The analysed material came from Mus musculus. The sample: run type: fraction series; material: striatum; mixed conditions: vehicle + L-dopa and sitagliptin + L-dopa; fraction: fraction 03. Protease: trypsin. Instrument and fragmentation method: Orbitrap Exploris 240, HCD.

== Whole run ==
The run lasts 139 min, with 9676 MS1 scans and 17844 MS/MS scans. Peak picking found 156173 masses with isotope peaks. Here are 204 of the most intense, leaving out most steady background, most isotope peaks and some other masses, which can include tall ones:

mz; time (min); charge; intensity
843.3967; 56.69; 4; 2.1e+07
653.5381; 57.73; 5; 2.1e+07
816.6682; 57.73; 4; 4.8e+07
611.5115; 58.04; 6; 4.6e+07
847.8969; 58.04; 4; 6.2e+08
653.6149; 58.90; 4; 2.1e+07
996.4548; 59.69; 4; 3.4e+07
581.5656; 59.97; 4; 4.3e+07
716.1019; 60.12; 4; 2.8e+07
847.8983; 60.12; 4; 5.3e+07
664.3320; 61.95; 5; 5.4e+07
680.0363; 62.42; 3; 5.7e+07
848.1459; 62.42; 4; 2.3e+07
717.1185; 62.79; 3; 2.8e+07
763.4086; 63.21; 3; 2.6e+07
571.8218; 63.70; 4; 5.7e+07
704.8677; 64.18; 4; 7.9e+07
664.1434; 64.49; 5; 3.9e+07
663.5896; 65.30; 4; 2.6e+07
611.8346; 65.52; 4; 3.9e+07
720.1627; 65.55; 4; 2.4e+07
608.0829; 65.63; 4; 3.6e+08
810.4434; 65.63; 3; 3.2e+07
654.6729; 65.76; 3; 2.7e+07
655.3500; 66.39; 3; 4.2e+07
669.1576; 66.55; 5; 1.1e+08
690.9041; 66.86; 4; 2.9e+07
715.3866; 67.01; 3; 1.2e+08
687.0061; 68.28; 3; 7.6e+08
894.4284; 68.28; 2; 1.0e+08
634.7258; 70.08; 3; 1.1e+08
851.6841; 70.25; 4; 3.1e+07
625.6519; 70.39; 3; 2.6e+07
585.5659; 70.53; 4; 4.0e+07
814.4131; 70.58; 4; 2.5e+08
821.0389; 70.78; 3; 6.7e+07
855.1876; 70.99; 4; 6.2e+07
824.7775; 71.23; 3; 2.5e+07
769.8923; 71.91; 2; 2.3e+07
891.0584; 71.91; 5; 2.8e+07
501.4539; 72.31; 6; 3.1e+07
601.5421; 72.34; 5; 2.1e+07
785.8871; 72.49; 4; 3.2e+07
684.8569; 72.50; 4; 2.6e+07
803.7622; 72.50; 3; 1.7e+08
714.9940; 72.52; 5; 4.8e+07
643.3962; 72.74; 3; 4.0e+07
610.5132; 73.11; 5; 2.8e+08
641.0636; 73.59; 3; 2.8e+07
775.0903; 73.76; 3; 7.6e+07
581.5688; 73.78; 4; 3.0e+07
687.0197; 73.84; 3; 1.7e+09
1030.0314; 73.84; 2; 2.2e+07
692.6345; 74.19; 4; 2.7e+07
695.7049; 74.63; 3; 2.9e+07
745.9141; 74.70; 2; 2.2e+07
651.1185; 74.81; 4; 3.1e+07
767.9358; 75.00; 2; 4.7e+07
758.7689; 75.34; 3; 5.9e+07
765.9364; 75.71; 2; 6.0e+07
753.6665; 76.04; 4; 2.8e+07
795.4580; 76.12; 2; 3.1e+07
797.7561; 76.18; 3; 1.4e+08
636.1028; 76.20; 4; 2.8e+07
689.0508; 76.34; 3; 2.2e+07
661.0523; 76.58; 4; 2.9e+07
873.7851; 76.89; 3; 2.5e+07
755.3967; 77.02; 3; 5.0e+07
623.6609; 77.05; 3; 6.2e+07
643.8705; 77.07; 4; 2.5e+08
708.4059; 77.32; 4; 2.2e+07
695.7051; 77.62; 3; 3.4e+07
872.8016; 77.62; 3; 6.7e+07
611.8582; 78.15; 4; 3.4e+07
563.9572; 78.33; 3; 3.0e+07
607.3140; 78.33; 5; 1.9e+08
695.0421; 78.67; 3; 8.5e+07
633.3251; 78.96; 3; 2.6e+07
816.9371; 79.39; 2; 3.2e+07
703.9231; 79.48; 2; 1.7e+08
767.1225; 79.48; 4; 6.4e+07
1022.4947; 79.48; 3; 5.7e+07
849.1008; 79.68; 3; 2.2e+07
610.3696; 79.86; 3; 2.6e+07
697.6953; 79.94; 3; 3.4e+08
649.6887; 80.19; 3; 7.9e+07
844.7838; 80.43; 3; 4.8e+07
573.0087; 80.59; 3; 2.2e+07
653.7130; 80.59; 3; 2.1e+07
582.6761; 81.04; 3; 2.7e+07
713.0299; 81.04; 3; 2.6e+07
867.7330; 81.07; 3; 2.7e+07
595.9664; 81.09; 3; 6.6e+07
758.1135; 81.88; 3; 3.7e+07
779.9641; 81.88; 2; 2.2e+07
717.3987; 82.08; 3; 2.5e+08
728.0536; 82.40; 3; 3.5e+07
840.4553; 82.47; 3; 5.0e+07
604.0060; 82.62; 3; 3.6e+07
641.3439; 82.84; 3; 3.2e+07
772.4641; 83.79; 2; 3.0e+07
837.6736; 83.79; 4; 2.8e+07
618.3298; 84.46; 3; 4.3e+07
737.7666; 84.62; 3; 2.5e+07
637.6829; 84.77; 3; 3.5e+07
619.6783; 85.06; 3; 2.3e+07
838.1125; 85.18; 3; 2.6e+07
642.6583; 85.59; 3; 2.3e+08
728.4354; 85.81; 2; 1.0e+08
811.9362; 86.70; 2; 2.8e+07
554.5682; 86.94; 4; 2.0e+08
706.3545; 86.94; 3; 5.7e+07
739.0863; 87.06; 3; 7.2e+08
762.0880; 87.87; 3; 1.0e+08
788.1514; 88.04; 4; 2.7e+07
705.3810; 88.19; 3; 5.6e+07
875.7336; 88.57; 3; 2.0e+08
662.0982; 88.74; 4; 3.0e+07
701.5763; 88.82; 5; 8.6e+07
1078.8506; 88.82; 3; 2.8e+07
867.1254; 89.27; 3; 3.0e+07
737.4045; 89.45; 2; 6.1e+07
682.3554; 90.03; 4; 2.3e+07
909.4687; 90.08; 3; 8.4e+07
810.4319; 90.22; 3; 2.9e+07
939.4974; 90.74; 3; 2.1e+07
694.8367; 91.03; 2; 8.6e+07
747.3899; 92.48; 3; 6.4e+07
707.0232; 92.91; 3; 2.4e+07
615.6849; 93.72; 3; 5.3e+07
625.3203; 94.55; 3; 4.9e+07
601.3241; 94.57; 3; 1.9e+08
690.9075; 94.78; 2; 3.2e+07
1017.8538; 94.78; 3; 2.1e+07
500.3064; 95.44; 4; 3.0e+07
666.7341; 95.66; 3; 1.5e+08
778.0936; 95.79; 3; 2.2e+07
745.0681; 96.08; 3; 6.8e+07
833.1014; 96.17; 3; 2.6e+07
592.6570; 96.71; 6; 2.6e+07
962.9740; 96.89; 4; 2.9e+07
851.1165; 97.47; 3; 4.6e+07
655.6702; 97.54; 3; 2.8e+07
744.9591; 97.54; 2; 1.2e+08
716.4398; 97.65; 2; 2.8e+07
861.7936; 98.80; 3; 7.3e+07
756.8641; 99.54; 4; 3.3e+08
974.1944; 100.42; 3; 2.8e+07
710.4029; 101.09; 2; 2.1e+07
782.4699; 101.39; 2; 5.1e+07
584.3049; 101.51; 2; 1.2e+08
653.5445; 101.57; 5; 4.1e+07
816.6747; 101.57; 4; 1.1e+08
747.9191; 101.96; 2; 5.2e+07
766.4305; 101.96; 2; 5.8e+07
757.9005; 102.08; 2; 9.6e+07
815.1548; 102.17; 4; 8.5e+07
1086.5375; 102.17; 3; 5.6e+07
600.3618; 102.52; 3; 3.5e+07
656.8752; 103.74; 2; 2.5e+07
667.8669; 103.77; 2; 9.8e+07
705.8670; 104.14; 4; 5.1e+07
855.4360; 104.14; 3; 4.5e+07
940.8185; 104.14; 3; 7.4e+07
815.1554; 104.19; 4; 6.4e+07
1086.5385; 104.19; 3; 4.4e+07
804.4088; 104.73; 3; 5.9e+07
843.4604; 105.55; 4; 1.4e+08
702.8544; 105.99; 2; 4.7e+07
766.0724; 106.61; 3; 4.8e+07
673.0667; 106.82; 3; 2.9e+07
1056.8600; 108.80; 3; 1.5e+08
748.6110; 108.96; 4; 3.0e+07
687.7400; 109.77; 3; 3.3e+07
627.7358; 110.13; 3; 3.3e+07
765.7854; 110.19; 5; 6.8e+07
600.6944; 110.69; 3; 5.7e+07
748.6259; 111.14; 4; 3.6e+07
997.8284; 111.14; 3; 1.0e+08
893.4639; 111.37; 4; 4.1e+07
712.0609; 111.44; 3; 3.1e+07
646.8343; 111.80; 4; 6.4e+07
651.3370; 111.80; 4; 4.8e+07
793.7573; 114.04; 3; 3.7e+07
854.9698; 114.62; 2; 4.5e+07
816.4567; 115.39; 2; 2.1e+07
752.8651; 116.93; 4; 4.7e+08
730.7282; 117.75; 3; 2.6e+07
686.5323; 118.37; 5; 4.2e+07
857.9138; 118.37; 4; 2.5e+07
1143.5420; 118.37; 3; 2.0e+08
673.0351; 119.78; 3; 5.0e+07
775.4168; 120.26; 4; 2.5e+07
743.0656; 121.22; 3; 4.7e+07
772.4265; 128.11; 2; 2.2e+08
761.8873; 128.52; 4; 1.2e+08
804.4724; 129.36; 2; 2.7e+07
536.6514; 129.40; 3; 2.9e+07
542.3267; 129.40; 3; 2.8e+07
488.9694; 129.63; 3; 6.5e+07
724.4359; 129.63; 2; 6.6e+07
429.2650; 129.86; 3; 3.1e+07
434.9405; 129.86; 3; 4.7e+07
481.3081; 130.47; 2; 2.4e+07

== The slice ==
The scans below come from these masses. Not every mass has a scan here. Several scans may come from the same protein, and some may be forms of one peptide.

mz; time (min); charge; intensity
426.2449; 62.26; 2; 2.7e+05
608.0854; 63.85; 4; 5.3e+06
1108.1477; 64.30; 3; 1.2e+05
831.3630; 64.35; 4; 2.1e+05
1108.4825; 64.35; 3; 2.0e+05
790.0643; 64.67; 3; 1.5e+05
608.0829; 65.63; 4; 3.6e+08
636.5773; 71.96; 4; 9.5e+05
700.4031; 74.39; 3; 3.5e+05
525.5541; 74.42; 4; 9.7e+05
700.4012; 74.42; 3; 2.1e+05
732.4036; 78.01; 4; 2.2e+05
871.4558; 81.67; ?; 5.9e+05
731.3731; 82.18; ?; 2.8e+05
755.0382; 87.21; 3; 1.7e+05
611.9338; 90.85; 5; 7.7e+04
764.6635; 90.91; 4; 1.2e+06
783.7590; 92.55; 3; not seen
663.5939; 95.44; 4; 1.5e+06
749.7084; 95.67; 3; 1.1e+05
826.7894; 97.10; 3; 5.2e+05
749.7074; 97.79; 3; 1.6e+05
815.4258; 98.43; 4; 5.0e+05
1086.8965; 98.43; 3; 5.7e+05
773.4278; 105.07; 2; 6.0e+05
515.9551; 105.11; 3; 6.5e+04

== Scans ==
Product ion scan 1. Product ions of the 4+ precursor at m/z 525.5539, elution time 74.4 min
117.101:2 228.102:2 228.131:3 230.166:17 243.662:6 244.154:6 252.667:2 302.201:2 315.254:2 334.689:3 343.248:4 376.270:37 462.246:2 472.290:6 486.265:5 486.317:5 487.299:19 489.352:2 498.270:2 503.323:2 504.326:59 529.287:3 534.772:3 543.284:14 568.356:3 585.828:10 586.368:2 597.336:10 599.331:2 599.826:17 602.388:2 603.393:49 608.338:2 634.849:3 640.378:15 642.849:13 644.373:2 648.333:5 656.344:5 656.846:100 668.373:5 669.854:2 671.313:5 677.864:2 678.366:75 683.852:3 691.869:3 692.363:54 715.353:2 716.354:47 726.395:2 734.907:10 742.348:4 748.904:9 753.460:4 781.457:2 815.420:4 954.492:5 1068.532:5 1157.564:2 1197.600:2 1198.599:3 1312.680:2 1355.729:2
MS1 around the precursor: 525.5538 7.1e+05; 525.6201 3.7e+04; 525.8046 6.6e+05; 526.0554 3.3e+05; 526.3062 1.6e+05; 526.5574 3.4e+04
Top hit: [TMT6plex]-LEEDVRNLNAIVQK[TMT6plex] [99%]
What each peak is:
117.101 2 unassigned
228.102 2 unassigned
228.131 3 internal NL
230.166 17 whole tag
243.662 6 unassigned
244.154 6 y_2-NH3++
252.667 2 y_2++
302.201 2 y_3++
315.254 2 a_1
334.689 3 unassigned
343.248 4 b_1
376.270 37 y_1
462.246 2 unassigned
472.290 6 b_2
486.265 5 b_6++
486.317 5 y_2-H2O
487.299 19 y_2-NH3
489.352 2 unassigned
498.270 2 internal RNLN
503.323 2 unassigned
504.326 59 y_2
529.287 3 unassigned
534.772 3 b_7-NH3++
543.284 14 b_7++
568.356 3 unassigned
585.828 10 unassigned
586.368 2 y_3-NH3
597.336 10 unassigned
599.331 2 unassigned
599.826 17 b_8++
602.388 2 unassigned
603.393 49 y_3
608.338 2 unassigned
634.849 3 unassigned
640.378 15 unassigned
642.849 13 unassigned
644.373 2 unassigned
648.333 5 b_9-NH3++
656.344 5 unassigned
656.846 100 b_9++
668.373 5 unassigned
669.854 2 unassigned
671.313 5 unassigned
677.864 2 unassigned
678.366 75 unassigned
683.852 3 b_10-NH3++
691.869 3 unassigned
692.363 54 b_10++
715.353 2 unassigned
716.354 47 b_4
726.395 2 unassigned
734.907 10 unassigned
742.348 4 unassigned
748.904 9 b_11++
753.460 4 unassigned
781.457 2 unassigned
815.420 4 b_5
954.492 5 b_6-NH3
1068.532 5 b_7-NH3
1157.564 2 unassigned
1197.600 2 unassigned
1198.599 3 unassigned
1312.680 2 b_9
1355.729 2 unassigned

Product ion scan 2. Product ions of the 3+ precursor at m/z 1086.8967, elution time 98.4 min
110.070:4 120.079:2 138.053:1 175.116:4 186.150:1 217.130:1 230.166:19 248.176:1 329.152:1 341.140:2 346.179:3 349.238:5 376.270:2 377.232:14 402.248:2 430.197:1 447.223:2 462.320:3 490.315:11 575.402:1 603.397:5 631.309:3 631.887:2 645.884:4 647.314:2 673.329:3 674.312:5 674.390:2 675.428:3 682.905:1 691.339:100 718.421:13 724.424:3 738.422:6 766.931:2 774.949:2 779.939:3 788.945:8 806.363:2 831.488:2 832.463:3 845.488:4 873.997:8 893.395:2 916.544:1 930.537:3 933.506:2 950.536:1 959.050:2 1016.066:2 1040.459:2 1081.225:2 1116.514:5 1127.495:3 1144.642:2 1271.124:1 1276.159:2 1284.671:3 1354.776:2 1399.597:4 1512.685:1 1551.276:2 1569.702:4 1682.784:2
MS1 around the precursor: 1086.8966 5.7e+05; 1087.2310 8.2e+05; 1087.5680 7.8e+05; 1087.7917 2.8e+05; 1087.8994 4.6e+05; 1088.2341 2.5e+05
Top hit: [TMT6plex]-FIIDNTK[TMT6plex]GQTLGLGNTSFSDPFTGGGR [99%]
What each peak is:
110.070 4 unassigned
120.079 2 immonium F
138.053 1 unassigned
175.116 4 y_1
186.150 1 unassigned
217.130 1 unassigned
230.166 19 whole tag
248.176 1 unassigned
329.152 1 y_4-NH3
341.140 2 unassigned
346.179 3 y_4
349.238 5 a_1
376.270 2 unassigned
377.232 14 b_1
402.248 2 unassigned
430.197 1 y_5-NH3
447.223 2 y_5
462.320 3 a_2
490.315 11 b_2
575.402 1 a_3
603.397 5 b_3
631.309 3 unassigned
631.887 2 unassigned
645.884 4 b_7++
647.314 2 unassigned
673.329 3 y_7-H2O
674.312 5 y_7-NH3
674.390 2 b_8++
675.428 3 unassigned
682.905 1 unassigned
691.339 100 y_7
718.421 13 b_4
724.424 3 unassigned
738.422 6 b_9++
766.931 2 unassigned
774.949 2 unassigned
779.939 3 b_10-H2O++
788.945 8 b_10++
806.363 2 y_8
831.488 2 unassigned
832.463 3 b_5
845.488 4 b_11++
873.997 8 b_12++
893.395 2 y_9
916.544 1 unassigned
930.537 3 b_13++
933.506 2 b_6
950.536 1 b_14-NH3++
959.050 2 b_14++
1016.066 2 b_15++
1040.459 2 y_10
1081.225 2 p-NH3+++
1116.514 5 unassigned
1127.495 3 y_11
1144.642 2 unassigned
1271.124 1 y_23++
1276.159 2 b_20-NH3++
1284.671 3 b_20++
1354.776 2 unassigned
1399.597 4 y_14
1512.685 1 y_15
1551.276 2 unassigned
1569.702 4 y_16
1682.784 2 y_17

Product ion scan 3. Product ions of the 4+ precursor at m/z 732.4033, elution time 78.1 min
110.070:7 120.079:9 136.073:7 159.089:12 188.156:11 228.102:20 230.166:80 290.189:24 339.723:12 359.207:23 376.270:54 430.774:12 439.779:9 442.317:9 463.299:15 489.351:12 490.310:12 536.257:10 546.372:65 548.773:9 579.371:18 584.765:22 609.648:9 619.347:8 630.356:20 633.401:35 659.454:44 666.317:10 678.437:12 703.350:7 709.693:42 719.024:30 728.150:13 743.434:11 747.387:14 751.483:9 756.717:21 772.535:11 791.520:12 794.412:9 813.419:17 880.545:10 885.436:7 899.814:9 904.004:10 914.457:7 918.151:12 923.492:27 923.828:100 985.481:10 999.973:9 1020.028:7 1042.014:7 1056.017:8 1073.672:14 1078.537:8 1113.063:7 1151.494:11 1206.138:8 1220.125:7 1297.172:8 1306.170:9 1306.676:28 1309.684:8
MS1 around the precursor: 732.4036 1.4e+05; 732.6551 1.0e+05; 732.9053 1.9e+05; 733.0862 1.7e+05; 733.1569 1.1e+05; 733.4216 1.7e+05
Top hit: [TMT6plex]-EYGSGSSRDWAAK[TMT6plex]GPFLLGIK[TMT6plex] [99%]
What each peak is:
110.070 7 unassigned
120.079 9 immonium F
136.073 7 immonium Y
159.089 12 immonium W
188.156 11 unassigned
228.102 20 unassigned
230.166 80 whole tag
290.189 24 unassigned
339.723 12 unassigned
359.207 23 b_1
376.270 54 y_1
430.774 12 unassigned
439.779 9 unassigned
442.317 9 unassigned
463.299 15 unassigned
489.351 12 y_2
490.310 12 unassigned
536.257 10 unassigned
546.372 65 y_3
548.773 9 unassigned
579.371 18 unassigned
584.765 22 b_9++
609.648 9 unassigned
619.347 8 unassigned
630.356 20 unassigned
633.401 35 unassigned
659.454 44 y_4
666.317 10 b_4
678.437 12 unassigned
703.350 7 unassigned
709.693 42 unassigned
719.024 30 b_16+++
728.150 13 p-NH3++++
743.434 11 unassigned
747.387 14 unassigned
751.483 9 y_10++
756.717 21 b_17+++
772.535 11 y_5
791.520 12 unassigned
794.412 9 b_18+++
813.419 17 b_19+++
880.545 10 unassigned
885.436 7 unassigned
899.814 9 unassigned
904.004 10 unassigned
914.457 7 unassigned
918.151 12 unassigned
923.492 27 unassigned
923.828 100 unassigned
985.481 10 unassigned
999.973 9 unassigned
1020.028 7 unassigned
1042.014 7 unassigned
1056.017 8 unassigned
1073.672 14 y_8
1078.537 8 unassigned
1113.063 7 unassigned
1151.494 11 b_9-NH3
1206.138 8 unassigned
1220.125 7 unassigned
1297.172 8 unassigned
1306.170 9 unassigned
1306.676 28 unassigned
1309.684 8 unassigned

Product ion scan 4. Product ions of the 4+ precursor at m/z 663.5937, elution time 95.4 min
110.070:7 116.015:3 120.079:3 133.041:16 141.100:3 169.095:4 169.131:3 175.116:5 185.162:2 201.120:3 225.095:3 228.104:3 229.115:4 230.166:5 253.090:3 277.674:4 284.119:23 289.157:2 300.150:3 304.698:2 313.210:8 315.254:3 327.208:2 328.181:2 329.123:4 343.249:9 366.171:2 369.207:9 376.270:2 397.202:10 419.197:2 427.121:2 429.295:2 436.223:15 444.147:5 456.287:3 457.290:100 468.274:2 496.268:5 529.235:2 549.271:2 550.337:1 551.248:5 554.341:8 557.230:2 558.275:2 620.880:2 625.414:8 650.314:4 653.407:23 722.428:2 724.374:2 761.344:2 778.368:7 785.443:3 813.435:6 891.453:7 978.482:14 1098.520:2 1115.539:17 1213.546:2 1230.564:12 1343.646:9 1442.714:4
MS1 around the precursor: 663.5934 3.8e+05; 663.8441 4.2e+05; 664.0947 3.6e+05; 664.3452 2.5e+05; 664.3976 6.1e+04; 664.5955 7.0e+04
Top hit: [TMT6plex]-INPVC[Carbamidomethyl]PADLVIDHSIQVDFNR [99%]
What each peak is:
110.070 7 immonium H
116.015 3 unassigned
120.079 3 immonium F
133.041 16 immonium C(cam)
141.100 3 internal PA-CO
169.095 4 internal PA
169.131 3 unassigned
175.116 5 y_1
185.162 2 unassigned
201.120 3 internal SI
225.095 3 internal HS
228.104 3 unassigned
229.115 4 internal DL
230.166 5 whole tag
253.090 3 internal DH
277.674 4 unassigned
284.119 23 internal PAD
289.157 2 y_2
300.150 3 internal ADL
304.698 2 unassigned
313.210 8 unassigned
315.254 3 a_1
327.208 2 unassigned
328.181 2 internal DLV
329.123 4 internal C[Carbamidomethyl]PA
343.249 9 b_1
366.171 2 internal IDH
369.207 9 unassigned
376.270 2 unassigned
397.202 10 internal PADL
419.197 2 y_3-NH3
427.121 2 unassigned
429.295 2 a_2
436.223 15 y_3
444.147 5 internal C[Carbamidomethyl]PAD
456.287 3 unassigned
457.290 100 b_2
468.274 2 unassigned
496.268 5 internal PADLV
529.235 2 unassigned
549.271 2 y_9-H2O++
550.337 1 unassigned
551.248 5 y_4
554.341 8 b_3
557.230 2 unassigned
558.275 2 y_9++
620.880 2 unassigned
625.414 8 a_4
650.314 4 y_5
653.407 23 b_4
722.428 2 unassigned
724.374 2 unassigned
761.344 2 y_6-NH3
778.368 7 y_6
785.443 3 a_5
813.435 6 b_5
891.453 7 y_7
978.482 14 y_8
1098.520 2 y_9-NH3
1115.539 17 y_9
1213.546 2 y_10-NH3
1230.564 12 y_10
1343.646 9 y_11
1442.714 4 y_12

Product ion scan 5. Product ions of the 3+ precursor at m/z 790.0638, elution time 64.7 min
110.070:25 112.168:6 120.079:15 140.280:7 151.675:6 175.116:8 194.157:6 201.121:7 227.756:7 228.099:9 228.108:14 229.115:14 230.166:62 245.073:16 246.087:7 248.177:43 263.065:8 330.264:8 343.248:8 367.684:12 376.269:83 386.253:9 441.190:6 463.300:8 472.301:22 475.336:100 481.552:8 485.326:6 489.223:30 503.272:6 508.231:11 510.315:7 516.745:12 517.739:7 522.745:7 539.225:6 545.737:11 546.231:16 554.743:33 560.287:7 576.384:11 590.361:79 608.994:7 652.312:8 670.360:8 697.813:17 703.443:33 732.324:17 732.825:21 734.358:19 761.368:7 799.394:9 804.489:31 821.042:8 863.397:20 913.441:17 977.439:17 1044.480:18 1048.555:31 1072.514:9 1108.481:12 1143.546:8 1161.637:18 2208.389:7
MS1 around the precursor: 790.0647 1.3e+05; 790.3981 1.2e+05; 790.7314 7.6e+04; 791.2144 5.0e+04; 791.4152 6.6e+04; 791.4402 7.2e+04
Top hit: NK[TMT6plex]M[Oxidation]DENMVIDETLDVK[TMT6plex] [99%]
What each peak is:
110.070 25 unassigned
112.168 6 unassigned
120.079 15 unassigned
140.280 7 unassigned
151.675 6 unassigned
175.116 8 unassigned
194.157 6 unassigned
201.121 7 internal ID-CO
227.756 7 unassigned
228.099 9 unassigned
228.108 14 unassigned
229.115 14 internal ID
230.166 62 whole tag
245.073 16 internal DE
246.087 7 internal NM
248.177 43 unassigned
263.065 8 internal M[Oxidation]D
330.264 8 unassigned
343.248 8 unassigned
367.684 12 b_4++
376.269 83 y_1
386.253 9 unassigned
441.190 6 unassigned
463.300 8 unassigned
472.301 22 b_2
475.336 100 y_2
481.552 8 unassigned
485.326 6 unassigned
489.223 30 b_6++
503.272 6 unassigned
508.231 11 unassigned
510.315 7 unassigned
516.745 12 unassigned
517.739 7 unassigned
522.745 7 unassigned
539.225 6 unassigned
545.737 11 b_7-H2O++
546.231 16 b_7-NH3++
554.743 33 b_7++
560.287 7 unassigned
576.384 11 unassigned
590.361 79 y_3
608.994 7 unassigned
652.312 8 unassigned
670.360 8 b_4-CH4SO
697.813 17 unassigned
703.443 33 y_4
732.324 17 unassigned
732.825 21 unassigned
734.358 19 b_4
761.368 7 unassigned
799.394 9 unassigned
804.489 31 y_5
821.042 8 unassigned
863.397 20 b_5
913.441 17 b_6-CH4SO
977.439 17 b_6
1044.480 18 b_7-CH4SO
1048.555 31 y_7
1072.514 9 unassigned
1108.481 12 b_7
1143.546 8 b_8-CH4SO
1161.637 18 y_8
2208.389 7 unassigned

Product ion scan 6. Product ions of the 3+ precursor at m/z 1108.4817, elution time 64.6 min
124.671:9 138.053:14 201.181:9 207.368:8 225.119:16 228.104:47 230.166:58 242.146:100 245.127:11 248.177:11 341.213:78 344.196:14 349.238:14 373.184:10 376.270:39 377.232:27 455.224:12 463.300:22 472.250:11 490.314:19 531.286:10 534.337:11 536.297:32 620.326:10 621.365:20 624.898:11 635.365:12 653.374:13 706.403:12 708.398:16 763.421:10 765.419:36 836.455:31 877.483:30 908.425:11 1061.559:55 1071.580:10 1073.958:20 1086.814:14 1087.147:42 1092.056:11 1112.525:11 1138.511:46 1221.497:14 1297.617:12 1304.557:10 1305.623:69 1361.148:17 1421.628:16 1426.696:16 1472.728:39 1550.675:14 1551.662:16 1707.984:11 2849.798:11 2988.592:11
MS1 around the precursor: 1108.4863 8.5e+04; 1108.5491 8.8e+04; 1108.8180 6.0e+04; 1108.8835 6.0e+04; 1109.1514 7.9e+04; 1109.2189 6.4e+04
Top hit: [TMT6plex]-FIYGGC[Carbamidomethyl]GGNRNNFESEDYC[Carbamidomethyl]M[Oxidation]AVC[Carbamidomethyl]K[TMT6plex] via the M+1 peak [90%]
What each peak is:
124.671 9 unassigned
138.053 14 unassigned
201.181 9 unassigned
207.368 8 unassigned
225.119 16 unassigned
228.104 47 unassigned
230.166 58 whole tag
242.146 100 unassigned
245.127 11 unassigned
248.177 11 unassigned
341.213 78 unassigned
344.196 14 unassigned
349.238 14 a_1
373.184 10 unassigned
376.270 39 y_1
377.232 27 b_1
455.224 12 unassigned
463.300 22 unassigned
472.250 11 unassigned
490.314 19 b_2
531.286 10 unassigned
534.337 11 unassigned
536.297 32 y_2
620.326 10 unassigned
621.365 20 unassigned
624.898 11 unassigned
635.365 12 y_3
653.374 13 b_3
706.403 12 y_4
708.398 16 unassigned
763.421 10 unassigned
765.419 36 unassigned
836.455 31 unassigned
877.483 30 unassigned
908.425 11 unassigned
1061.559 55 unassigned
1071.580 10 unassigned
1073.958 20 b_17++
1086.814 14 p-CH4SO+++
1087.147 42 p-CH4SO+++ isotope
1092.056 11 unassigned
1112.525 11 y_7-CH4SO
1138.511 46 unassigned
1221.497 14 unassigned
1297.617 12 unassigned
1304.557 10 unassigned
1305.623 69 unassigned
1361.148 17 unassigned
1421.628 16 unassigned
1426.696 16 unassigned
1472.728 39 unassigned
1550.675 14 unassigned
1551.662 16 unassigned
1707.984 11 unassigned
2849.798 11 unassigned
2988.592 11 unassigned

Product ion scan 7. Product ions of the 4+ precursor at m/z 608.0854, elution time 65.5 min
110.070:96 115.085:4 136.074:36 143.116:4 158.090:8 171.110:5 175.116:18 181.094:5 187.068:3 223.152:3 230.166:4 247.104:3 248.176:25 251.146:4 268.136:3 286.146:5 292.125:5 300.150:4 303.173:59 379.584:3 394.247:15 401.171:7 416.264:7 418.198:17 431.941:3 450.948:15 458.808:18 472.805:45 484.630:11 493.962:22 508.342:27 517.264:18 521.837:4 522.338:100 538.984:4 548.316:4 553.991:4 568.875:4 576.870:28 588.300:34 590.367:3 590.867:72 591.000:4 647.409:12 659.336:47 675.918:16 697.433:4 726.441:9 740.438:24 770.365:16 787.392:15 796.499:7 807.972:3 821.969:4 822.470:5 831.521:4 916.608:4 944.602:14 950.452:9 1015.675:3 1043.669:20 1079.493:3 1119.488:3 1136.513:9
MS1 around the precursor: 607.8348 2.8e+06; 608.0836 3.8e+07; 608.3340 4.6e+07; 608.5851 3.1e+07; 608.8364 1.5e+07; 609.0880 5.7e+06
Top hit: [TMT6plex]-FISSEHVPMEVIENVIK[TMT6plex] [35%]
What each peak is:
110.070 96 immonium H
115.085 4 unassigned
136.074 36 unassigned
143.116 4 unassigned
158.090 8 unassigned
171.110 5 unassigned
175.116 18 unassigned
181.094 5 unassigned
187.068 3 unassigned
223.152 3 unassigned
230.166 4 unassigned
247.104 3 unassigned
248.176 25 unassigned
251.146 4 unassigned
268.136 3 unassigned
286.146 5 unassigned
292.125 5 unassigned
300.150 4 unassigned
303.173 59 unassigned
379.584 3 unassigned
394.247 15 unassigned
401.171 7 unassigned
416.264 7 y_5++
418.198 17 unassigned
431.941 3 unassigned
450.948 15 unassigned
458.808 18 unassigned
472.805 45 y_6++
484.630 11 unassigned
493.962 22 unassigned
508.342 27 unassigned
517.264 18 unassigned
521.837 4 unassigned
522.338 100 y_7++
538.984 4 unassigned
548.316 4 unassigned
553.991 4 unassigned
568.875 4 unassigned
576.870 28 unassigned
588.300 34 unassigned
590.367 3 unassigned
590.867 72 unassigned
591.000 4 unassigned
647.409 12 unassigned
659.336 47 unassigned
675.918 16 unassigned
697.433 4 unassigned
726.441 9 unassigned
740.438 24 unassigned
770.365 16 unassigned
787.392 15 unassigned
796.499 7 unassigned
807.972 3 unassigned
821.969 4 unassigned
822.470 5 unassigned
831.521 4 y_5
916.608 4 unassigned
944.602 14 y_6
950.452 9 unassigned
1015.675 3 unassigned
1043.669 20 y_7
1079.493 3 unassigned
1119.488 3 unassigned
1136.513 9 unassigned

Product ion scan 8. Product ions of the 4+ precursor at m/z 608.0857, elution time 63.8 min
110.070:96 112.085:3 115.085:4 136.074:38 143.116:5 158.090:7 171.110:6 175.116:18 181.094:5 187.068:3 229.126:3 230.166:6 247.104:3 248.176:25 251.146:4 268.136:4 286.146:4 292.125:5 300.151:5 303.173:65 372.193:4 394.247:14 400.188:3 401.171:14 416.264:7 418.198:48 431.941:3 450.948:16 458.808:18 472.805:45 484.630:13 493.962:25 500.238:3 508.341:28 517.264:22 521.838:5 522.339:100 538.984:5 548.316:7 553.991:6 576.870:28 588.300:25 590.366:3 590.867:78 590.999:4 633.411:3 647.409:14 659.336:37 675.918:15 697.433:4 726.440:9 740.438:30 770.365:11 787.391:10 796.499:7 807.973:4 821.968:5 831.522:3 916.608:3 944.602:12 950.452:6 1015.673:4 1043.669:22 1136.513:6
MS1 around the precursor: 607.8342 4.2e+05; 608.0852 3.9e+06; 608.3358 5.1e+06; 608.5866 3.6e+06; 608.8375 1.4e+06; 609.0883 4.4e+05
Top hit: [TMT6plex]-FISSEHVPMEVIENVIK[TMT6plex] [35%]
What each peak is:
110.070 96 immonium H
112.085 3 unassigned
115.085 4 unassigned
136.074 38 unassigned
143.116 5 unassigned
158.090 7 unassigned
171.110 6 unassigned
175.116 18 unassigned
181.094 5 unassigned
187.068 3 unassigned
229.126 3 unassigned
230.166 6 unassigned
247.104 3 unassigned
248.176 25 unassigned
251.146 4 unassigned
268.136 4 unassigned
286.146 4 unassigned
292.125 5 unassigned
300.151 5 unassigned
303.173 65 unassigned
372.193 4 unassigned
394.247 14 unassigned
400.188 3 unassigned
401.171 14 unassigned
416.264 7 y_5++
418.198 48 unassigned
431.941 3 unassigned
450.948 16 unassigned
458.808 18 unassigned
472.805 45 y_6++
484.630 13 unassigned
493.962 25 unassigned
500.238 3 unassigned
508.341 28 unassigned
517.264 22 unassigned
521.838 5 unassigned
522.339 100 y_7++
538.984 5 unassigned
548.316 7 unassigned
553.991 6 unassigned
576.870 28 unassigned
588.300 25 unassigned
590.366 3 unassigned
590.867 78 unassigned
590.999 4 unassigned
633.411 3 unassigned
647.409 14 unassigned
659.336 37 unassigned
675.918 15 unassigned
697.433 4 unassigned
726.440 9 unassigned
740.438 30 unassigned
770.365 11 unassigned
787.391 10 unassigned
796.499 7 unassigned
807.973 4 unassigned
821.968 5 unassigned
831.522 3 y_5
916.608 3 unassigned
944.602 12 y_6
950.452 6 unassigned
1015.673 4 unassigned
1043.669 22 y_7
1136.513 6 unassigned

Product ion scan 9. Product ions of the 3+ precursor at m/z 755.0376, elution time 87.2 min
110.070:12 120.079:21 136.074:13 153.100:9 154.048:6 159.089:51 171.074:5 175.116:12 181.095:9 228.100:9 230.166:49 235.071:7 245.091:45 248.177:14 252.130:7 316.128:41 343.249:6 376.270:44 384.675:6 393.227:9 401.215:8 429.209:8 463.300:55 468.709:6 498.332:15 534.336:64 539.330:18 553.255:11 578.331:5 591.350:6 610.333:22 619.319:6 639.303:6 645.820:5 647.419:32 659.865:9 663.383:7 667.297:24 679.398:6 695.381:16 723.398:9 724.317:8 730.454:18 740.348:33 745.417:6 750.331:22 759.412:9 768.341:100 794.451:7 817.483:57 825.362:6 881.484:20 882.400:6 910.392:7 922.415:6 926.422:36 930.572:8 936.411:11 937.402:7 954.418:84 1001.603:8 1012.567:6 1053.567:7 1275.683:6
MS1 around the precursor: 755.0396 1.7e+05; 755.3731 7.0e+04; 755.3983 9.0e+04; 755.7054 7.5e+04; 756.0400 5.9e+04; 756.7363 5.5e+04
Top hit: [TMT6plex]-YC[Carbamidomethyl]NTWPM[Oxidation]AISM[Oxidation]LASK[TMT6plex] [99%]
What each peak is:
110.070 12 unassigned
120.079 21 unassigned
136.074 13 immonium Y
153.100 9 unassigned
154.048 6 unassigned
159.089 51 immonium W
171.074 5 unassigned
175.116 12 unassigned
181.095 9 unassigned
228.100 9 unassigned
230.166 49 whole tag
235.071 7 internal SM[Oxidation]
245.091 45 internal PM[Oxidation]
248.177 14 unassigned
252.130 7 unassigned
316.128 41 internal PM[Oxidation]A
343.249 6 unassigned
376.270 44 y_1
384.675 6 unassigned
393.227 9 b_1
401.215 8 unassigned
429.209 8 internal PM[Oxidation]AI
463.300 55 y_2
468.709 6 unassigned
498.332 15 unassigned
534.336 64 y_3
539.330 18 unassigned
553.255 11 b_2
578.331 5 unassigned
591.350 6 unassigned
610.333 22 unassigned
619.319 6 unassigned
639.303 6 a_3
645.820 5 unassigned
647.419 32 y_4
659.865 9 unassigned
663.383 7 unassigned
667.297 24 b_3
679.398 6 unassigned
695.381 16 unassigned
723.398 9 unassigned
724.317 8 unassigned
730.454 18 y_5-CH4SO
740.348 33 a_4
745.417 6 unassigned
750.331 22 b_4-H2O
759.412 9 unassigned
768.341 100 b_4
794.451 7 y_5
817.483 57 y_6-CH4SO
825.362 6 unassigned
881.484 20 y_6
882.400 6 unassigned
910.392 7 unassigned
922.415 6 unassigned
926.422 36 a_5
930.572 8 y_7-CH4SO
936.411 11 b_5-H2O
937.402 7 unassigned
954.418 84 b_5
1001.603 8 y_8-CH4SO
1012.567 6 unassigned
1053.567 7 unassigned
1275.683 6 unassigned

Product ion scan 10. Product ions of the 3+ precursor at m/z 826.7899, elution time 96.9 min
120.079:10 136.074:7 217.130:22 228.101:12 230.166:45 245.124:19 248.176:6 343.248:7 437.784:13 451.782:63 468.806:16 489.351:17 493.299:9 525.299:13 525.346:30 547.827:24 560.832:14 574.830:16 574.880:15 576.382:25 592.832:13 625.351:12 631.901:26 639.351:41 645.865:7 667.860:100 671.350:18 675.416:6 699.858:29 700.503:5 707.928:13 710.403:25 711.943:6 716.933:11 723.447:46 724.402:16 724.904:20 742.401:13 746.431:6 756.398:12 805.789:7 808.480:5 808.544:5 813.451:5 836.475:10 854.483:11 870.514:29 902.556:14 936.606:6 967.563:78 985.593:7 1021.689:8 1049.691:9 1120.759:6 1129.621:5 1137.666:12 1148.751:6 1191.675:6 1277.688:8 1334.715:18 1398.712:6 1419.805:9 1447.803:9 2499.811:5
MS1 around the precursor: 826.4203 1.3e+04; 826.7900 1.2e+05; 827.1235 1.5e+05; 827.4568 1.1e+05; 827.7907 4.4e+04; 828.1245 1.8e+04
Top hit: [TMT6plex]-LK[TMT6plex]SDM[Oxidation]YEGLPFFSK[TMT6plex]L [99%]
What each peak is:
120.079 10 immonium F
136.074 7 immonium Y
217.130 22 unassigned
228.101 12 unassigned
230.166 45 whole tag
245.124 19 unassigned
248.176 6 unassigned
343.248 7 b_1
437.784 13 unassigned
451.782 63 b_4++
468.806 16 unassigned
489.351 17 y_2
493.299 9 unassigned
525.299 13 b_5++
525.346 30 unassigned
547.827 24 unassigned
560.832 14 unassigned
574.830 16 unassigned
574.880 15 unassigned
576.382 25 y_3
592.832 13 unassigned
625.351 12 y_9-NH3++
631.901 26 unassigned
639.351 41 unassigned
645.865 7 unassigned
667.860 100 unassigned
671.350 18 b_7++
675.416 6 unassigned
699.858 29 b_8++
700.503 5 b_2
707.928 13 unassigned
710.403 25 unassigned
711.943 6 unassigned
716.933 11 unassigned
723.447 46 y_4
724.402 16 unassigned
724.904 20 unassigned
742.401 13 unassigned
746.431 6 unassigned
756.398 12 b_9++
805.789 7 unassigned
808.480 5 unassigned
808.544 5 unassigned
813.451 5 unassigned
836.475 10 internal PFFSK[TMT6plex]
854.483 11 unassigned
870.514 29 y_5
902.556 14 b_4
936.606 6 unassigned
967.563 78 y_6
985.593 7 b_5-CH4SO
1021.689 8 unassigned
1049.691 9 unassigned
1120.759 6 unassigned
1129.621 5 unassigned
1137.666 12 y_8
1148.751 6 unassigned
1191.675 6 unassigned
1277.688 8 b_7-CH4SO
1334.715 18 b_8-CH4SO
1398.712 6 b_8
1419.805 9 unassigned
1447.803 9 b_9-CH4SO
2499.811 5 unassigned

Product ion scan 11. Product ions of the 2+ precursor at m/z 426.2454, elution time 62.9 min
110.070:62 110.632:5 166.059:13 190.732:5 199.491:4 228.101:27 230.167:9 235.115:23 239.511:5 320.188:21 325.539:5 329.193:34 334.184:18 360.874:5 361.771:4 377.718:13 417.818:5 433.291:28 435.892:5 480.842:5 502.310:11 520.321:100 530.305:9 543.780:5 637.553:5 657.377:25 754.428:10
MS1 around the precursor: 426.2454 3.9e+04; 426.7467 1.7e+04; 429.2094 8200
Top hit: unknown

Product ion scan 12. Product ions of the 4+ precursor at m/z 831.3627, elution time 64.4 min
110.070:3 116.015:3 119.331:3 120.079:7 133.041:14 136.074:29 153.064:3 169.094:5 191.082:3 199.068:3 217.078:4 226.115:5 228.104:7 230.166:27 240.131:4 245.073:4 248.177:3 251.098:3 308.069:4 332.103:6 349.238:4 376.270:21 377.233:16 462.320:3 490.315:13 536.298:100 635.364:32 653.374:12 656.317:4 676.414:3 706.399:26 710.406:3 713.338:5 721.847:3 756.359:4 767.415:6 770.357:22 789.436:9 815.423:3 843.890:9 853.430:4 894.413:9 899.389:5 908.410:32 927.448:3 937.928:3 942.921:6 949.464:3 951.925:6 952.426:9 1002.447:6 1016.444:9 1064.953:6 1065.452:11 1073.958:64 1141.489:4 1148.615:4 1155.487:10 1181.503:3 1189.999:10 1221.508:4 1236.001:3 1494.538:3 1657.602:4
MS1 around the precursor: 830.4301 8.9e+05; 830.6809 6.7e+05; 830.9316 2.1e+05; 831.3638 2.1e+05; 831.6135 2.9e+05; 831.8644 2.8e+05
Top hit: [TMT6plex]-FIYGGC[Carbamidomethyl]GGNRNNFESEDYC[Carbamidomethyl]M[Oxidation]AVC[Carbamidomethyl]K[TMT6plex] [99%]
What each peak is:
110.070 3 unassigned
116.015 3 unassigned
119.331 3 unassigned
120.079 7 immonium F
133.041 14 immonium C(cam)
136.074 29 immonium Y
153.064 3 unassigned
169.094 5 unassigned
191.082 3 unassigned
199.068 3 internal ES-H2O
217.078 4 internal ES
226.115 5 unassigned
228.104 7 unassigned
230.166 27 whole tag
240.131 4 unassigned
245.073 4 internal ED
248.177 3 unassigned
251.098 3 unassigned
308.069 4 internal C[Carbamidomethyl]M[Oxidation]
332.103 6 internal SED
349.238 4 a_1
376.270 21 y_1
377.233 16 b_1
462.320 3 a_2
490.315 13 b_2
536.298 100 y_2
635.364 32 y_3
653.374 12 b_3
656.317 4 b_10++
676.414 3 unassigned
706.399 26 y_4
710.406 3 unassigned
713.338 5 b_11++
721.847 3 unassigned
756.359 4 unassigned
767.415 6 b_5
770.357 22 b_12++
789.436 9 y_5-CH4SO
815.423 3 unassigned
843.890 9 b_13++
853.430 4 y_5
894.413 9 unassigned
899.389 5 unassigned
908.410 32 b_14++
927.448 3 b_6
937.928 3 unassigned
942.921 6 b_15-H2O++
949.464 3 y_6-CH4SO
951.925 6 b_15++
952.426 9 b_15++ isotope
1002.447 6 unassigned
1016.444 9 b_16++
1064.953 6 b_17-H2O++
1065.452 11 b_17-NH3++
1073.958 64 b_17++
1141.489 4 unassigned
1148.615 4 unassigned
1155.487 10 b_18++
1181.503 3 unassigned
1189.999 10 unassigned
1221.508 4 unassigned
1236.001 3 unassigned
1494.538 3 unassigned
1657.602 4 unassigned

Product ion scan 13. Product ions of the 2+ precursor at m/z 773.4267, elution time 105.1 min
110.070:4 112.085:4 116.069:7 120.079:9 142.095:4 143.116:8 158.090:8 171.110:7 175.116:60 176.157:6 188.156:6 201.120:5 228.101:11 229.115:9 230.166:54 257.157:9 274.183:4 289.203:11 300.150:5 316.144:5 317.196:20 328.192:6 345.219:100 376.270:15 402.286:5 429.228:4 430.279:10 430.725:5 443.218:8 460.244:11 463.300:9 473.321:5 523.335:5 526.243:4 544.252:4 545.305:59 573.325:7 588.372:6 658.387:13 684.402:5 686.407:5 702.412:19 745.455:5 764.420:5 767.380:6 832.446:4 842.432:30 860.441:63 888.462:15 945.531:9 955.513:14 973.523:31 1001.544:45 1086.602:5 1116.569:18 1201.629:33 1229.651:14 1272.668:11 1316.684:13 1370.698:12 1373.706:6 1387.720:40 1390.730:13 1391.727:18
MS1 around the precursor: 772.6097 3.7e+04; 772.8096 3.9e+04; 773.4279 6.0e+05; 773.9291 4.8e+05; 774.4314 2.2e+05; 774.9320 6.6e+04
Top hit: [TMT6plex]-SLDLDSIIDAVR [99%]
What each peak is:
110.070 4 unassigned
112.085 4 immonium R-NH3
116.069 7 unassigned
120.079 9 unassigned
142.095 4 unassigned
143.116 8 internal AV-CO
158.090 8 y_1-NH3
171.110 7 internal AV
175.116 60 y_1
176.157 6 unassigned
188.156 6 unassigned
201.120 5 internal SI
228.101 11 unassigned
229.115 9 internal LD
230.166 54 whole tag
257.157 9 y_2-NH3
274.183 4 y_2
289.203 11 a_1
300.150 5 internal IDA
316.144 5 internal LDS
317.196 20 b_1
328.192 6 y_3-NH3
345.219 100 y_3
376.270 15 unassigned
402.286 5 a_2
429.228 4 internal LDSI
430.279 10 b_2
430.725 5 unassigned
443.218 8 y_4-NH3
460.244 11 y_4
463.300 9 unassigned
473.321 5 unassigned
523.335 5 unassigned
526.243 4 unassigned
544.252 4 unassigned
545.305 59 b_3
573.325 7 y_5
588.372 6 unassigned
658.387 13 b_4
684.402 5 unassigned
686.407 5 y_6
702.412 19 unassigned
745.455 5 unassigned
764.420 5 p-H2O++
767.380 6 unassigned
832.446 4 a_6
842.432 30 b_6-H2O
860.441 63 b_6
888.462 15 y_8
945.531 9 a_7
955.513 14 b_7-H2O
973.523 31 b_7
1001.544 45 y_9
1086.602 5 b_8
1116.569 18 y_10
1201.629 33 b_9
1229.651 14 y_11
1272.668 11 b_10
1316.684 13 unassigned
1370.698 12 unassigned
1373.706 6 unassigned
1387.720 40 unassigned
1390.730 13 unassigned
1391.727 18 unassigned

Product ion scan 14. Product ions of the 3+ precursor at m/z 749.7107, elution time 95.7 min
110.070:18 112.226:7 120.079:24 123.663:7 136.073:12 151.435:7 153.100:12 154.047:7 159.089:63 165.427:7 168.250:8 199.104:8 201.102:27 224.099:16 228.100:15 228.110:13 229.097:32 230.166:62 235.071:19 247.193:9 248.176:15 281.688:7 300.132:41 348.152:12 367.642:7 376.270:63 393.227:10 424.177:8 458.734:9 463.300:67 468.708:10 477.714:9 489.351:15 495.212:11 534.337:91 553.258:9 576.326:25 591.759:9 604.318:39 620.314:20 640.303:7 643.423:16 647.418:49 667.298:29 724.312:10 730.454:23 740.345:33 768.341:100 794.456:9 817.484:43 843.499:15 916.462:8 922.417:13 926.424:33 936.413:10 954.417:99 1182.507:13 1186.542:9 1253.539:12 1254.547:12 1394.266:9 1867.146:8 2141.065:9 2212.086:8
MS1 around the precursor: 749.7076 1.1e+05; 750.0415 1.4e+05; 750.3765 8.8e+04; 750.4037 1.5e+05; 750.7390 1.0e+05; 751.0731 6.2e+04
Compared with scan 9, this peptide measures about 15.98 Da lighter. The peaks in common include scan 9's b_3, b_4, b_5, y_1, y_2, y_3, y_4 and y_5.
Top hit: [TMT6plex]-YC[Carbamidomethyl]NTWPMAISM[Oxidation]LASK[TMT6plex] [99%]
What each peak is:
110.070 18 unassigned
112.226 7 unassigned
120.079 24 unassigned
123.663 7 unassigned
136.073 12 immonium Y
151.435 7 unassigned
153.100 12 unassigned
154.047 7 unassigned
159.089 63 immonium W
165.427 7 unassigned
168.250 8 unassigned
199.104 8 unassigned
201.102 27 internal PM-CO
224.099 16 unassigned
228.100 15 unassigned
228.110 13 unassigned
229.097 32 internal PM
230.166 62 whole tag
235.071 19 internal SM[Oxidation]
247.193 9 unassigned
248.176 15 unassigned
281.688 7 unassigned
300.132 41 internal PMA
348.152 12 internal ISM[Oxidation]
367.642 7 unassigned
376.270 63 y_1
393.227 10 b_1
424.177 8 unassigned
458.734 9 unassigned
463.300 67 y_2
468.708 10 unassigned
477.714 9 unassigned
489.351 15 unassigned
495.212 11 unassigned
534.337 91 y_3
553.258 9 b_2
576.326 25 unassigned
591.759 9 unassigned
604.318 39 unassigned
620.314 20 unassigned
640.303 7 unassigned
643.423 16 unassigned
647.418 49 y_4
667.298 29 b_3
724.312 10 unassigned
730.454 23 y_5-CH4SO
740.345 33 a_4
768.341 100 b_4
794.456 9 y_5
817.484 43 y_6-CH4SO
843.499 15 unassigned
916.462 8 unassigned
922.417 13 unassigned
926.424 33 a_5
936.413 10 b_5-H2O
954.417 99 b_5
1182.507 13 b_7
1186.542 9 unassigned
1253.539 12 b_8
1254.547 12 b_8 isotope
1394.266 9 unassigned
1867.146 8 unassigned
2141.065 9 unassigned
2212.086 8 unassigned

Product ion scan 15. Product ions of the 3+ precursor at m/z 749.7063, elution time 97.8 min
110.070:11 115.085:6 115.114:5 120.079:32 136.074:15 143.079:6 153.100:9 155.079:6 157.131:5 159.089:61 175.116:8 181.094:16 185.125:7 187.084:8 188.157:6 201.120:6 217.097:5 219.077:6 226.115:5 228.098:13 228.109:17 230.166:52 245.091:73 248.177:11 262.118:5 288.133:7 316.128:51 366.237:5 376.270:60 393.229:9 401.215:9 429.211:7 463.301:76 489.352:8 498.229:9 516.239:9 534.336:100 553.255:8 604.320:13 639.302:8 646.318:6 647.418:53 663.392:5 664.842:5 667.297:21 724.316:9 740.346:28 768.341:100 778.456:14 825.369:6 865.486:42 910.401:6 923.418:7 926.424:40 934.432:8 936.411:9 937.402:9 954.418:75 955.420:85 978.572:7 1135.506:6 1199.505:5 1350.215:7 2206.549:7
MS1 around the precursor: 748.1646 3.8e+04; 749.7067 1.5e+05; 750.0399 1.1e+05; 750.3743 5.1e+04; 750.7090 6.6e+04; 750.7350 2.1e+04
Same precursor as scan 14, but 2 min later. A modification may sit on another residue here, which would move the fragments between the two sites. Shared peaks include that scan's b_2, b_3, b_4, b_5, y_1, y_2, y_3 and y_4.
Top hit: [TMT6plex]-YC[Carbamidomethyl]NTWPM[Oxidation]AISMLASK[TMT6plex] [99%]
What each peak is:
110.070 11 unassigned
115.085 6 unassigned
115.114 5 unassigned
120.079 32 unassigned
136.074 15 immonium Y
143.079 6 unassigned
153.100 9 unassigned
155.079 6 unassigned
157.131 5 internal AI-CO
159.089 61 immonium W
175.116 8 unassigned
181.094 16 unassigned
185.125 7 internal AI
187.084 8 unassigned
188.157 6 unassigned
201.120 6 internal IS
217.097 5 internal PM[Oxidation]-CO
219.077 6 internal M[Oxidation]A
226.115 5 unassigned
228.098 13 unassigned
228.109 17 unassigned
230.166 52 whole tag
245.091 73 internal PM[Oxidation]
248.177 11 unassigned
262.118 5 unassigned
288.133 7 unassigned
316.128 51 internal PM[Oxidation]A
366.237 5 unassigned
376.270 60 y_1
393.229 9 b_1
401.215 9 unassigned
429.211 7 internal PM[Oxidation]AI
463.301 76 y_2
489.352 8 unassigned
498.229 9 unassigned
516.239 9 internal PM[Oxidation]AIS
534.336 100 y_3
553.255 8 b_2
604.320 13 unassigned
639.302 8 a_3
646.318 6 unassigned
647.418 53 y_4
663.392 5 unassigned
664.842 5 unassigned
667.297 21 b_3
724.316 9 unassigned
740.346 28 a_4
768.341 100 b_4
778.456 14 y_5
825.369 6 unassigned
865.486 42 y_6
910.401 6 unassigned
923.418 7 unassigned
926.424 40 a_5
934.432 8 unassigned
936.411 9 b_5-H2O
937.402 9 unassigned
954.418 75 b_5
955.420 85 b_5 isotope
978.572 7 y_7
1135.506 6 unassigned
1199.505 5 unassigned
1350.215 7 unassigned
2206.549 7 unassigned

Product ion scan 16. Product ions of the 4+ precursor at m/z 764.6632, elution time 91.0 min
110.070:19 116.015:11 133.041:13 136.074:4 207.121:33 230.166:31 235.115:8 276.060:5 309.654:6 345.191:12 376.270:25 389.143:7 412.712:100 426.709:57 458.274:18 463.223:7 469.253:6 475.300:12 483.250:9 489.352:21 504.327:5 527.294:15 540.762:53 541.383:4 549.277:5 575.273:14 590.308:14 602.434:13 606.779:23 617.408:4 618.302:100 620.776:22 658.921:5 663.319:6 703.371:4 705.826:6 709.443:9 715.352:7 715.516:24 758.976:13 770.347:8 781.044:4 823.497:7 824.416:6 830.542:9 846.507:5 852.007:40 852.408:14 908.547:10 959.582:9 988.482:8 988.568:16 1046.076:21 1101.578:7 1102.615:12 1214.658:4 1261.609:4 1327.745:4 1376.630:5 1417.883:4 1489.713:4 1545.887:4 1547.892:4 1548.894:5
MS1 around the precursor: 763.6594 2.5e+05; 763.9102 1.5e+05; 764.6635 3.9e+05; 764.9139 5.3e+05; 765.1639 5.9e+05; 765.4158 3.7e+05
Top hit: [TMT6plex]-DLC[Carbamidomethyl]PHLDC[Carbamidomethyl]IGEVTK[TMT6plex]EDLLLK[TMT6plex] [99%]
What each peak is:
110.070 19 immonium H
116.015 11 unassigned
133.041 13 immonium C(cam)
136.074 4 unassigned
207.121 33 internal PH-CO
230.166 31 whole tag
235.115 8 internal PH
276.060 5 internal DC[Carbamidomethyl]
309.654 6 unassigned
345.191 12 b_1
376.270 25 y_1
389.143 7 internal LDC[Carbamidomethyl]
412.712 100 unassigned
426.709 57 b_5++
458.274 18 b_2
463.223 7 internal PHLD
469.253 6 unassigned
475.300 12 unassigned
483.250 9 b_6++
489.352 21 y_2
504.327 5 unassigned
527.294 15 unassigned
540.762 53 b_7++
541.383 4 unassigned
549.277 5 unassigned
575.273 14 unassigned
590.308 14 a_3
602.434 13 y_3
606.779 23 unassigned
617.408 4 unassigned
618.302 100 b_3
620.776 22 b_8++
658.921 5 y_7++
663.319 6 unassigned
703.371 4 internal TK[TMT6plex]ED
705.826 6 b_10++
709.443 9 y_8++
715.352 7 b_4
715.516 24 y_4
758.976 13 y_9++
770.347 8 b_11++
781.044 4 b_16+++
823.497 7 y_10++
824.416 6 a_5
830.542 9 y_5
846.507 5 unassigned
852.007 40 y_11++
852.408 14 b_5
908.547 10 y_12++
959.582 9 y_6
988.482 8 unassigned
988.568 16 y_13++
1046.076 21 y_14++
1101.578 7 unassigned
1102.615 12 y_15++
1214.658 4 unassigned
1261.609 4 unassigned
1327.745 4 unassigned
1376.630 5 unassigned
1417.883 4 y_8
1489.713 4 unassigned
1545.887 4 unassigned
1547.892 4 unassigned
1548.894 5 unassigned

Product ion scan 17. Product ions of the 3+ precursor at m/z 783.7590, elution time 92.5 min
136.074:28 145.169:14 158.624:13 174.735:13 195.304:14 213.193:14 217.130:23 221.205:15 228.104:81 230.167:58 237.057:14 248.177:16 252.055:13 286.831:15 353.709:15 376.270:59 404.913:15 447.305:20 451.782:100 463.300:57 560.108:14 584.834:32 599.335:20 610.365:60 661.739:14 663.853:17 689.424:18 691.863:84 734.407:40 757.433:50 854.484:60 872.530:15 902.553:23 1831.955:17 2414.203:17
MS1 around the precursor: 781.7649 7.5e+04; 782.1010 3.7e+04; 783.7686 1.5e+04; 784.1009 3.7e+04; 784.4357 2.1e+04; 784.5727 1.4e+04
Relative to scan 10, the neutral mass is about 129.09 Da lighter. Recurring here: that scan's b_4 and b_4++. Shifted by that mass, divided by the ion's charge: that scan's b_9++ to 691.863 (b_8++ here).
Top hit: [TMT6plex]-LK[TMT6plex]SDMYEGLPFFSK[TMT6plex] [90%]
What each peak is:
136.074 28 immonium Y
145.169 14 unassigned
158.624 13 unassigned
174.735 13 unassigned
195.304 14 unassigned
213.193 14 unassigned
217.130 23 unassigned
221.205 15 unassigned
228.104 81 unassigned
230.167 58 whole tag
237.057 14 unassigned
248.177 16 unassigned
252.055 13 unassigned
286.831 15 unassigned
353.709 15 unassigned
376.270 59 y_1
404.913 15 unassigned
447.305 20 unassigned
451.782 100 b_4++
463.300 57 y_2
560.108 14 unassigned
584.834 32 unassigned
599.335 20 unassigned
610.365 60 y_3
661.739 14 unassigned
663.853 17 unassigned
689.424 18 unassigned
691.863 84 b_8++
734.407 40 unassigned
757.433 50 y_4
854.484 60 y_5
872.530 15 unassigned
902.553 23 b_4
1831.955 17 unassigned
2414.203 17 unassigned

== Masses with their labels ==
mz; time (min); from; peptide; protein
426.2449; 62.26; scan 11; not assigned; -
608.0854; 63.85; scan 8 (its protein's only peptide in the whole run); [TMT6plex]-FISSEHVPMEVIENVIK[TMT6plex] (only a guess); Iyd, if the peptide is right (rests on one peptide)
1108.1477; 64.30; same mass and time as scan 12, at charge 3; [TMT6plex]-FIYGGC[Carbamidomethyl]GGNRNNFESEDYC[Carbamidomethyl]M[Oxidation]AVC[Carbamidomethyl]K[TMT6plex]; Cdebp
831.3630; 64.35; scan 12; [TMT6plex]-FIYGGC[Carbamidomethyl]GGNRNNFESEDYC[Carbamidomethyl]M[Oxidation]AVC[Carbamidomethyl]K[TMT6plex]; Cdebp
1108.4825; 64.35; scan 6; [TMT6plex]-FIYGGC[Carbamidomethyl]GGNRNNFESEDYC[Carbamidomethyl]M[Oxidation]AVC[Carbamidomethyl]K[TMT6plex] via the M+1 peak; Cdebp
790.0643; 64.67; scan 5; NK[TMT6plex]M[Oxidation]DENMVIDETLDVK[TMT6plex]; Cdebp
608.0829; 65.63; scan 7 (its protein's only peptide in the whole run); [TMT6plex]-FISSEHVPMEVIENVIK[TMT6plex] (only a guess); Iyd, if the peptide is right (rests on one peptide)
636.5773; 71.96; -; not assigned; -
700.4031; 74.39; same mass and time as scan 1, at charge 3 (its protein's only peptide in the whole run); [TMT6plex]-LEEDVRNLNAIVQK[TMT6plex]; Coro1a (rests on one peptide)
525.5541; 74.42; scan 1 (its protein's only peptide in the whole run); [TMT6plex]-LEEDVRNLNAIVQK[TMT6plex]; Coro1a (rests on one peptide)
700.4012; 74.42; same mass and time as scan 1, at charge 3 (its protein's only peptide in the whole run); [TMT6plex]-LEEDVRNLNAIVQK[TMT6plex]; Coro1a (rests on one peptide)
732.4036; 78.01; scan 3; [TMT6plex]-EYGSGSSRDWAAK[TMT6plex]GPFLLGIK[TMT6plex]; Aco1
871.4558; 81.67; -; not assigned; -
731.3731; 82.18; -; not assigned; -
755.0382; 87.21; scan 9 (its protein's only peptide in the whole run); [TMT6plex]-YC[Carbamidomethyl]NTWPM[Oxidation]AISM[Oxidation]LASK[TMT6plex]; Sord (rests on one peptide)
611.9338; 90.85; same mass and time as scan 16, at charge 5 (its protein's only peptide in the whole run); [TMT6plex]-DLC[Carbamidomethyl]PHLDC[Carbamidomethyl]IGEVTK[TMT6plex]EDLLLK[TMT6plex]; Usp20 (rests on one peptide)
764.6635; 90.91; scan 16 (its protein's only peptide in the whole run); [TMT6plex]-DLC[Carbamidomethyl]PHLDC[Carbamidomethyl]IGEVTK[TMT6plex]EDLLLK[TMT6plex]; Usp20 (rests on one peptide)
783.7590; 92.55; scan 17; [TMT6plex]-LK[TMT6plex]SDMYEGLPFFSK[TMT6plex]; Pnpla8
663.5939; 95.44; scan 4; [TMT6plex]-INPVC[Carbamidomethyl]PADLVIDHSIQVDFNR; Aco1
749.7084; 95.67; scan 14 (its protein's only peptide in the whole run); [TMT6plex]-YC[Carbamidomethyl]NTWPMAISM[Oxidation]LASK[TMT6plex]; Sord (rests on one peptide)
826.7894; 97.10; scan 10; [TMT6plex]-LK[TMT6plex]SDM[Oxidation]YEGLPFFSK[TMT6plex]L; Pnpla8
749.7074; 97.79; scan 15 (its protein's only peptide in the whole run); [TMT6plex]-YC[Carbamidomethyl]NTWPM[Oxidation]AISMLASK[TMT6plex]; Sord (rests on one peptide)
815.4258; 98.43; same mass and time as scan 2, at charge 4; [TMT6plex]-FIIDNTK[TMT6plex]GQTLGLGNTSFSDPFTGGGR; Plaa
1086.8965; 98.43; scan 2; [TMT6plex]-FIIDNTK[TMT6plex]GQTLGLGNTSFSDPFTGGGR; Plaa
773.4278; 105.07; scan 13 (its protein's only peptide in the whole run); [TMT6plex]-SLDLDSIIDAVR; Krt77 (or a close relative), a contaminant (rests on one peptide)
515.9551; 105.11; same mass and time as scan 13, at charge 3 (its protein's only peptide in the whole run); [TMT6plex]-SLDLDSIIDAVR; Krt77 (or a close relative), a contaminant (rests on one peptide)

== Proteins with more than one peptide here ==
- Scans 3 and 4: 2 peptides of Cytoplasmic aconitate hydratase (Aco1, P28271). These scans cover residues 114-134 and 773-793 of its 889 residues.
- Scans 5, 6 and 12: 2 peptides of Amyloid beta precursor like protein 2 (Cdebp, Q61482). These scans cover residues 338-361 and 647-662 of its 763 residues.
- Scans 10 and 17: 2 peptides of Calcium-independent phospholipase A2-gamma (Pnpla8, Q8K1N1). These scans cover residues 762-776 of its 776 residues.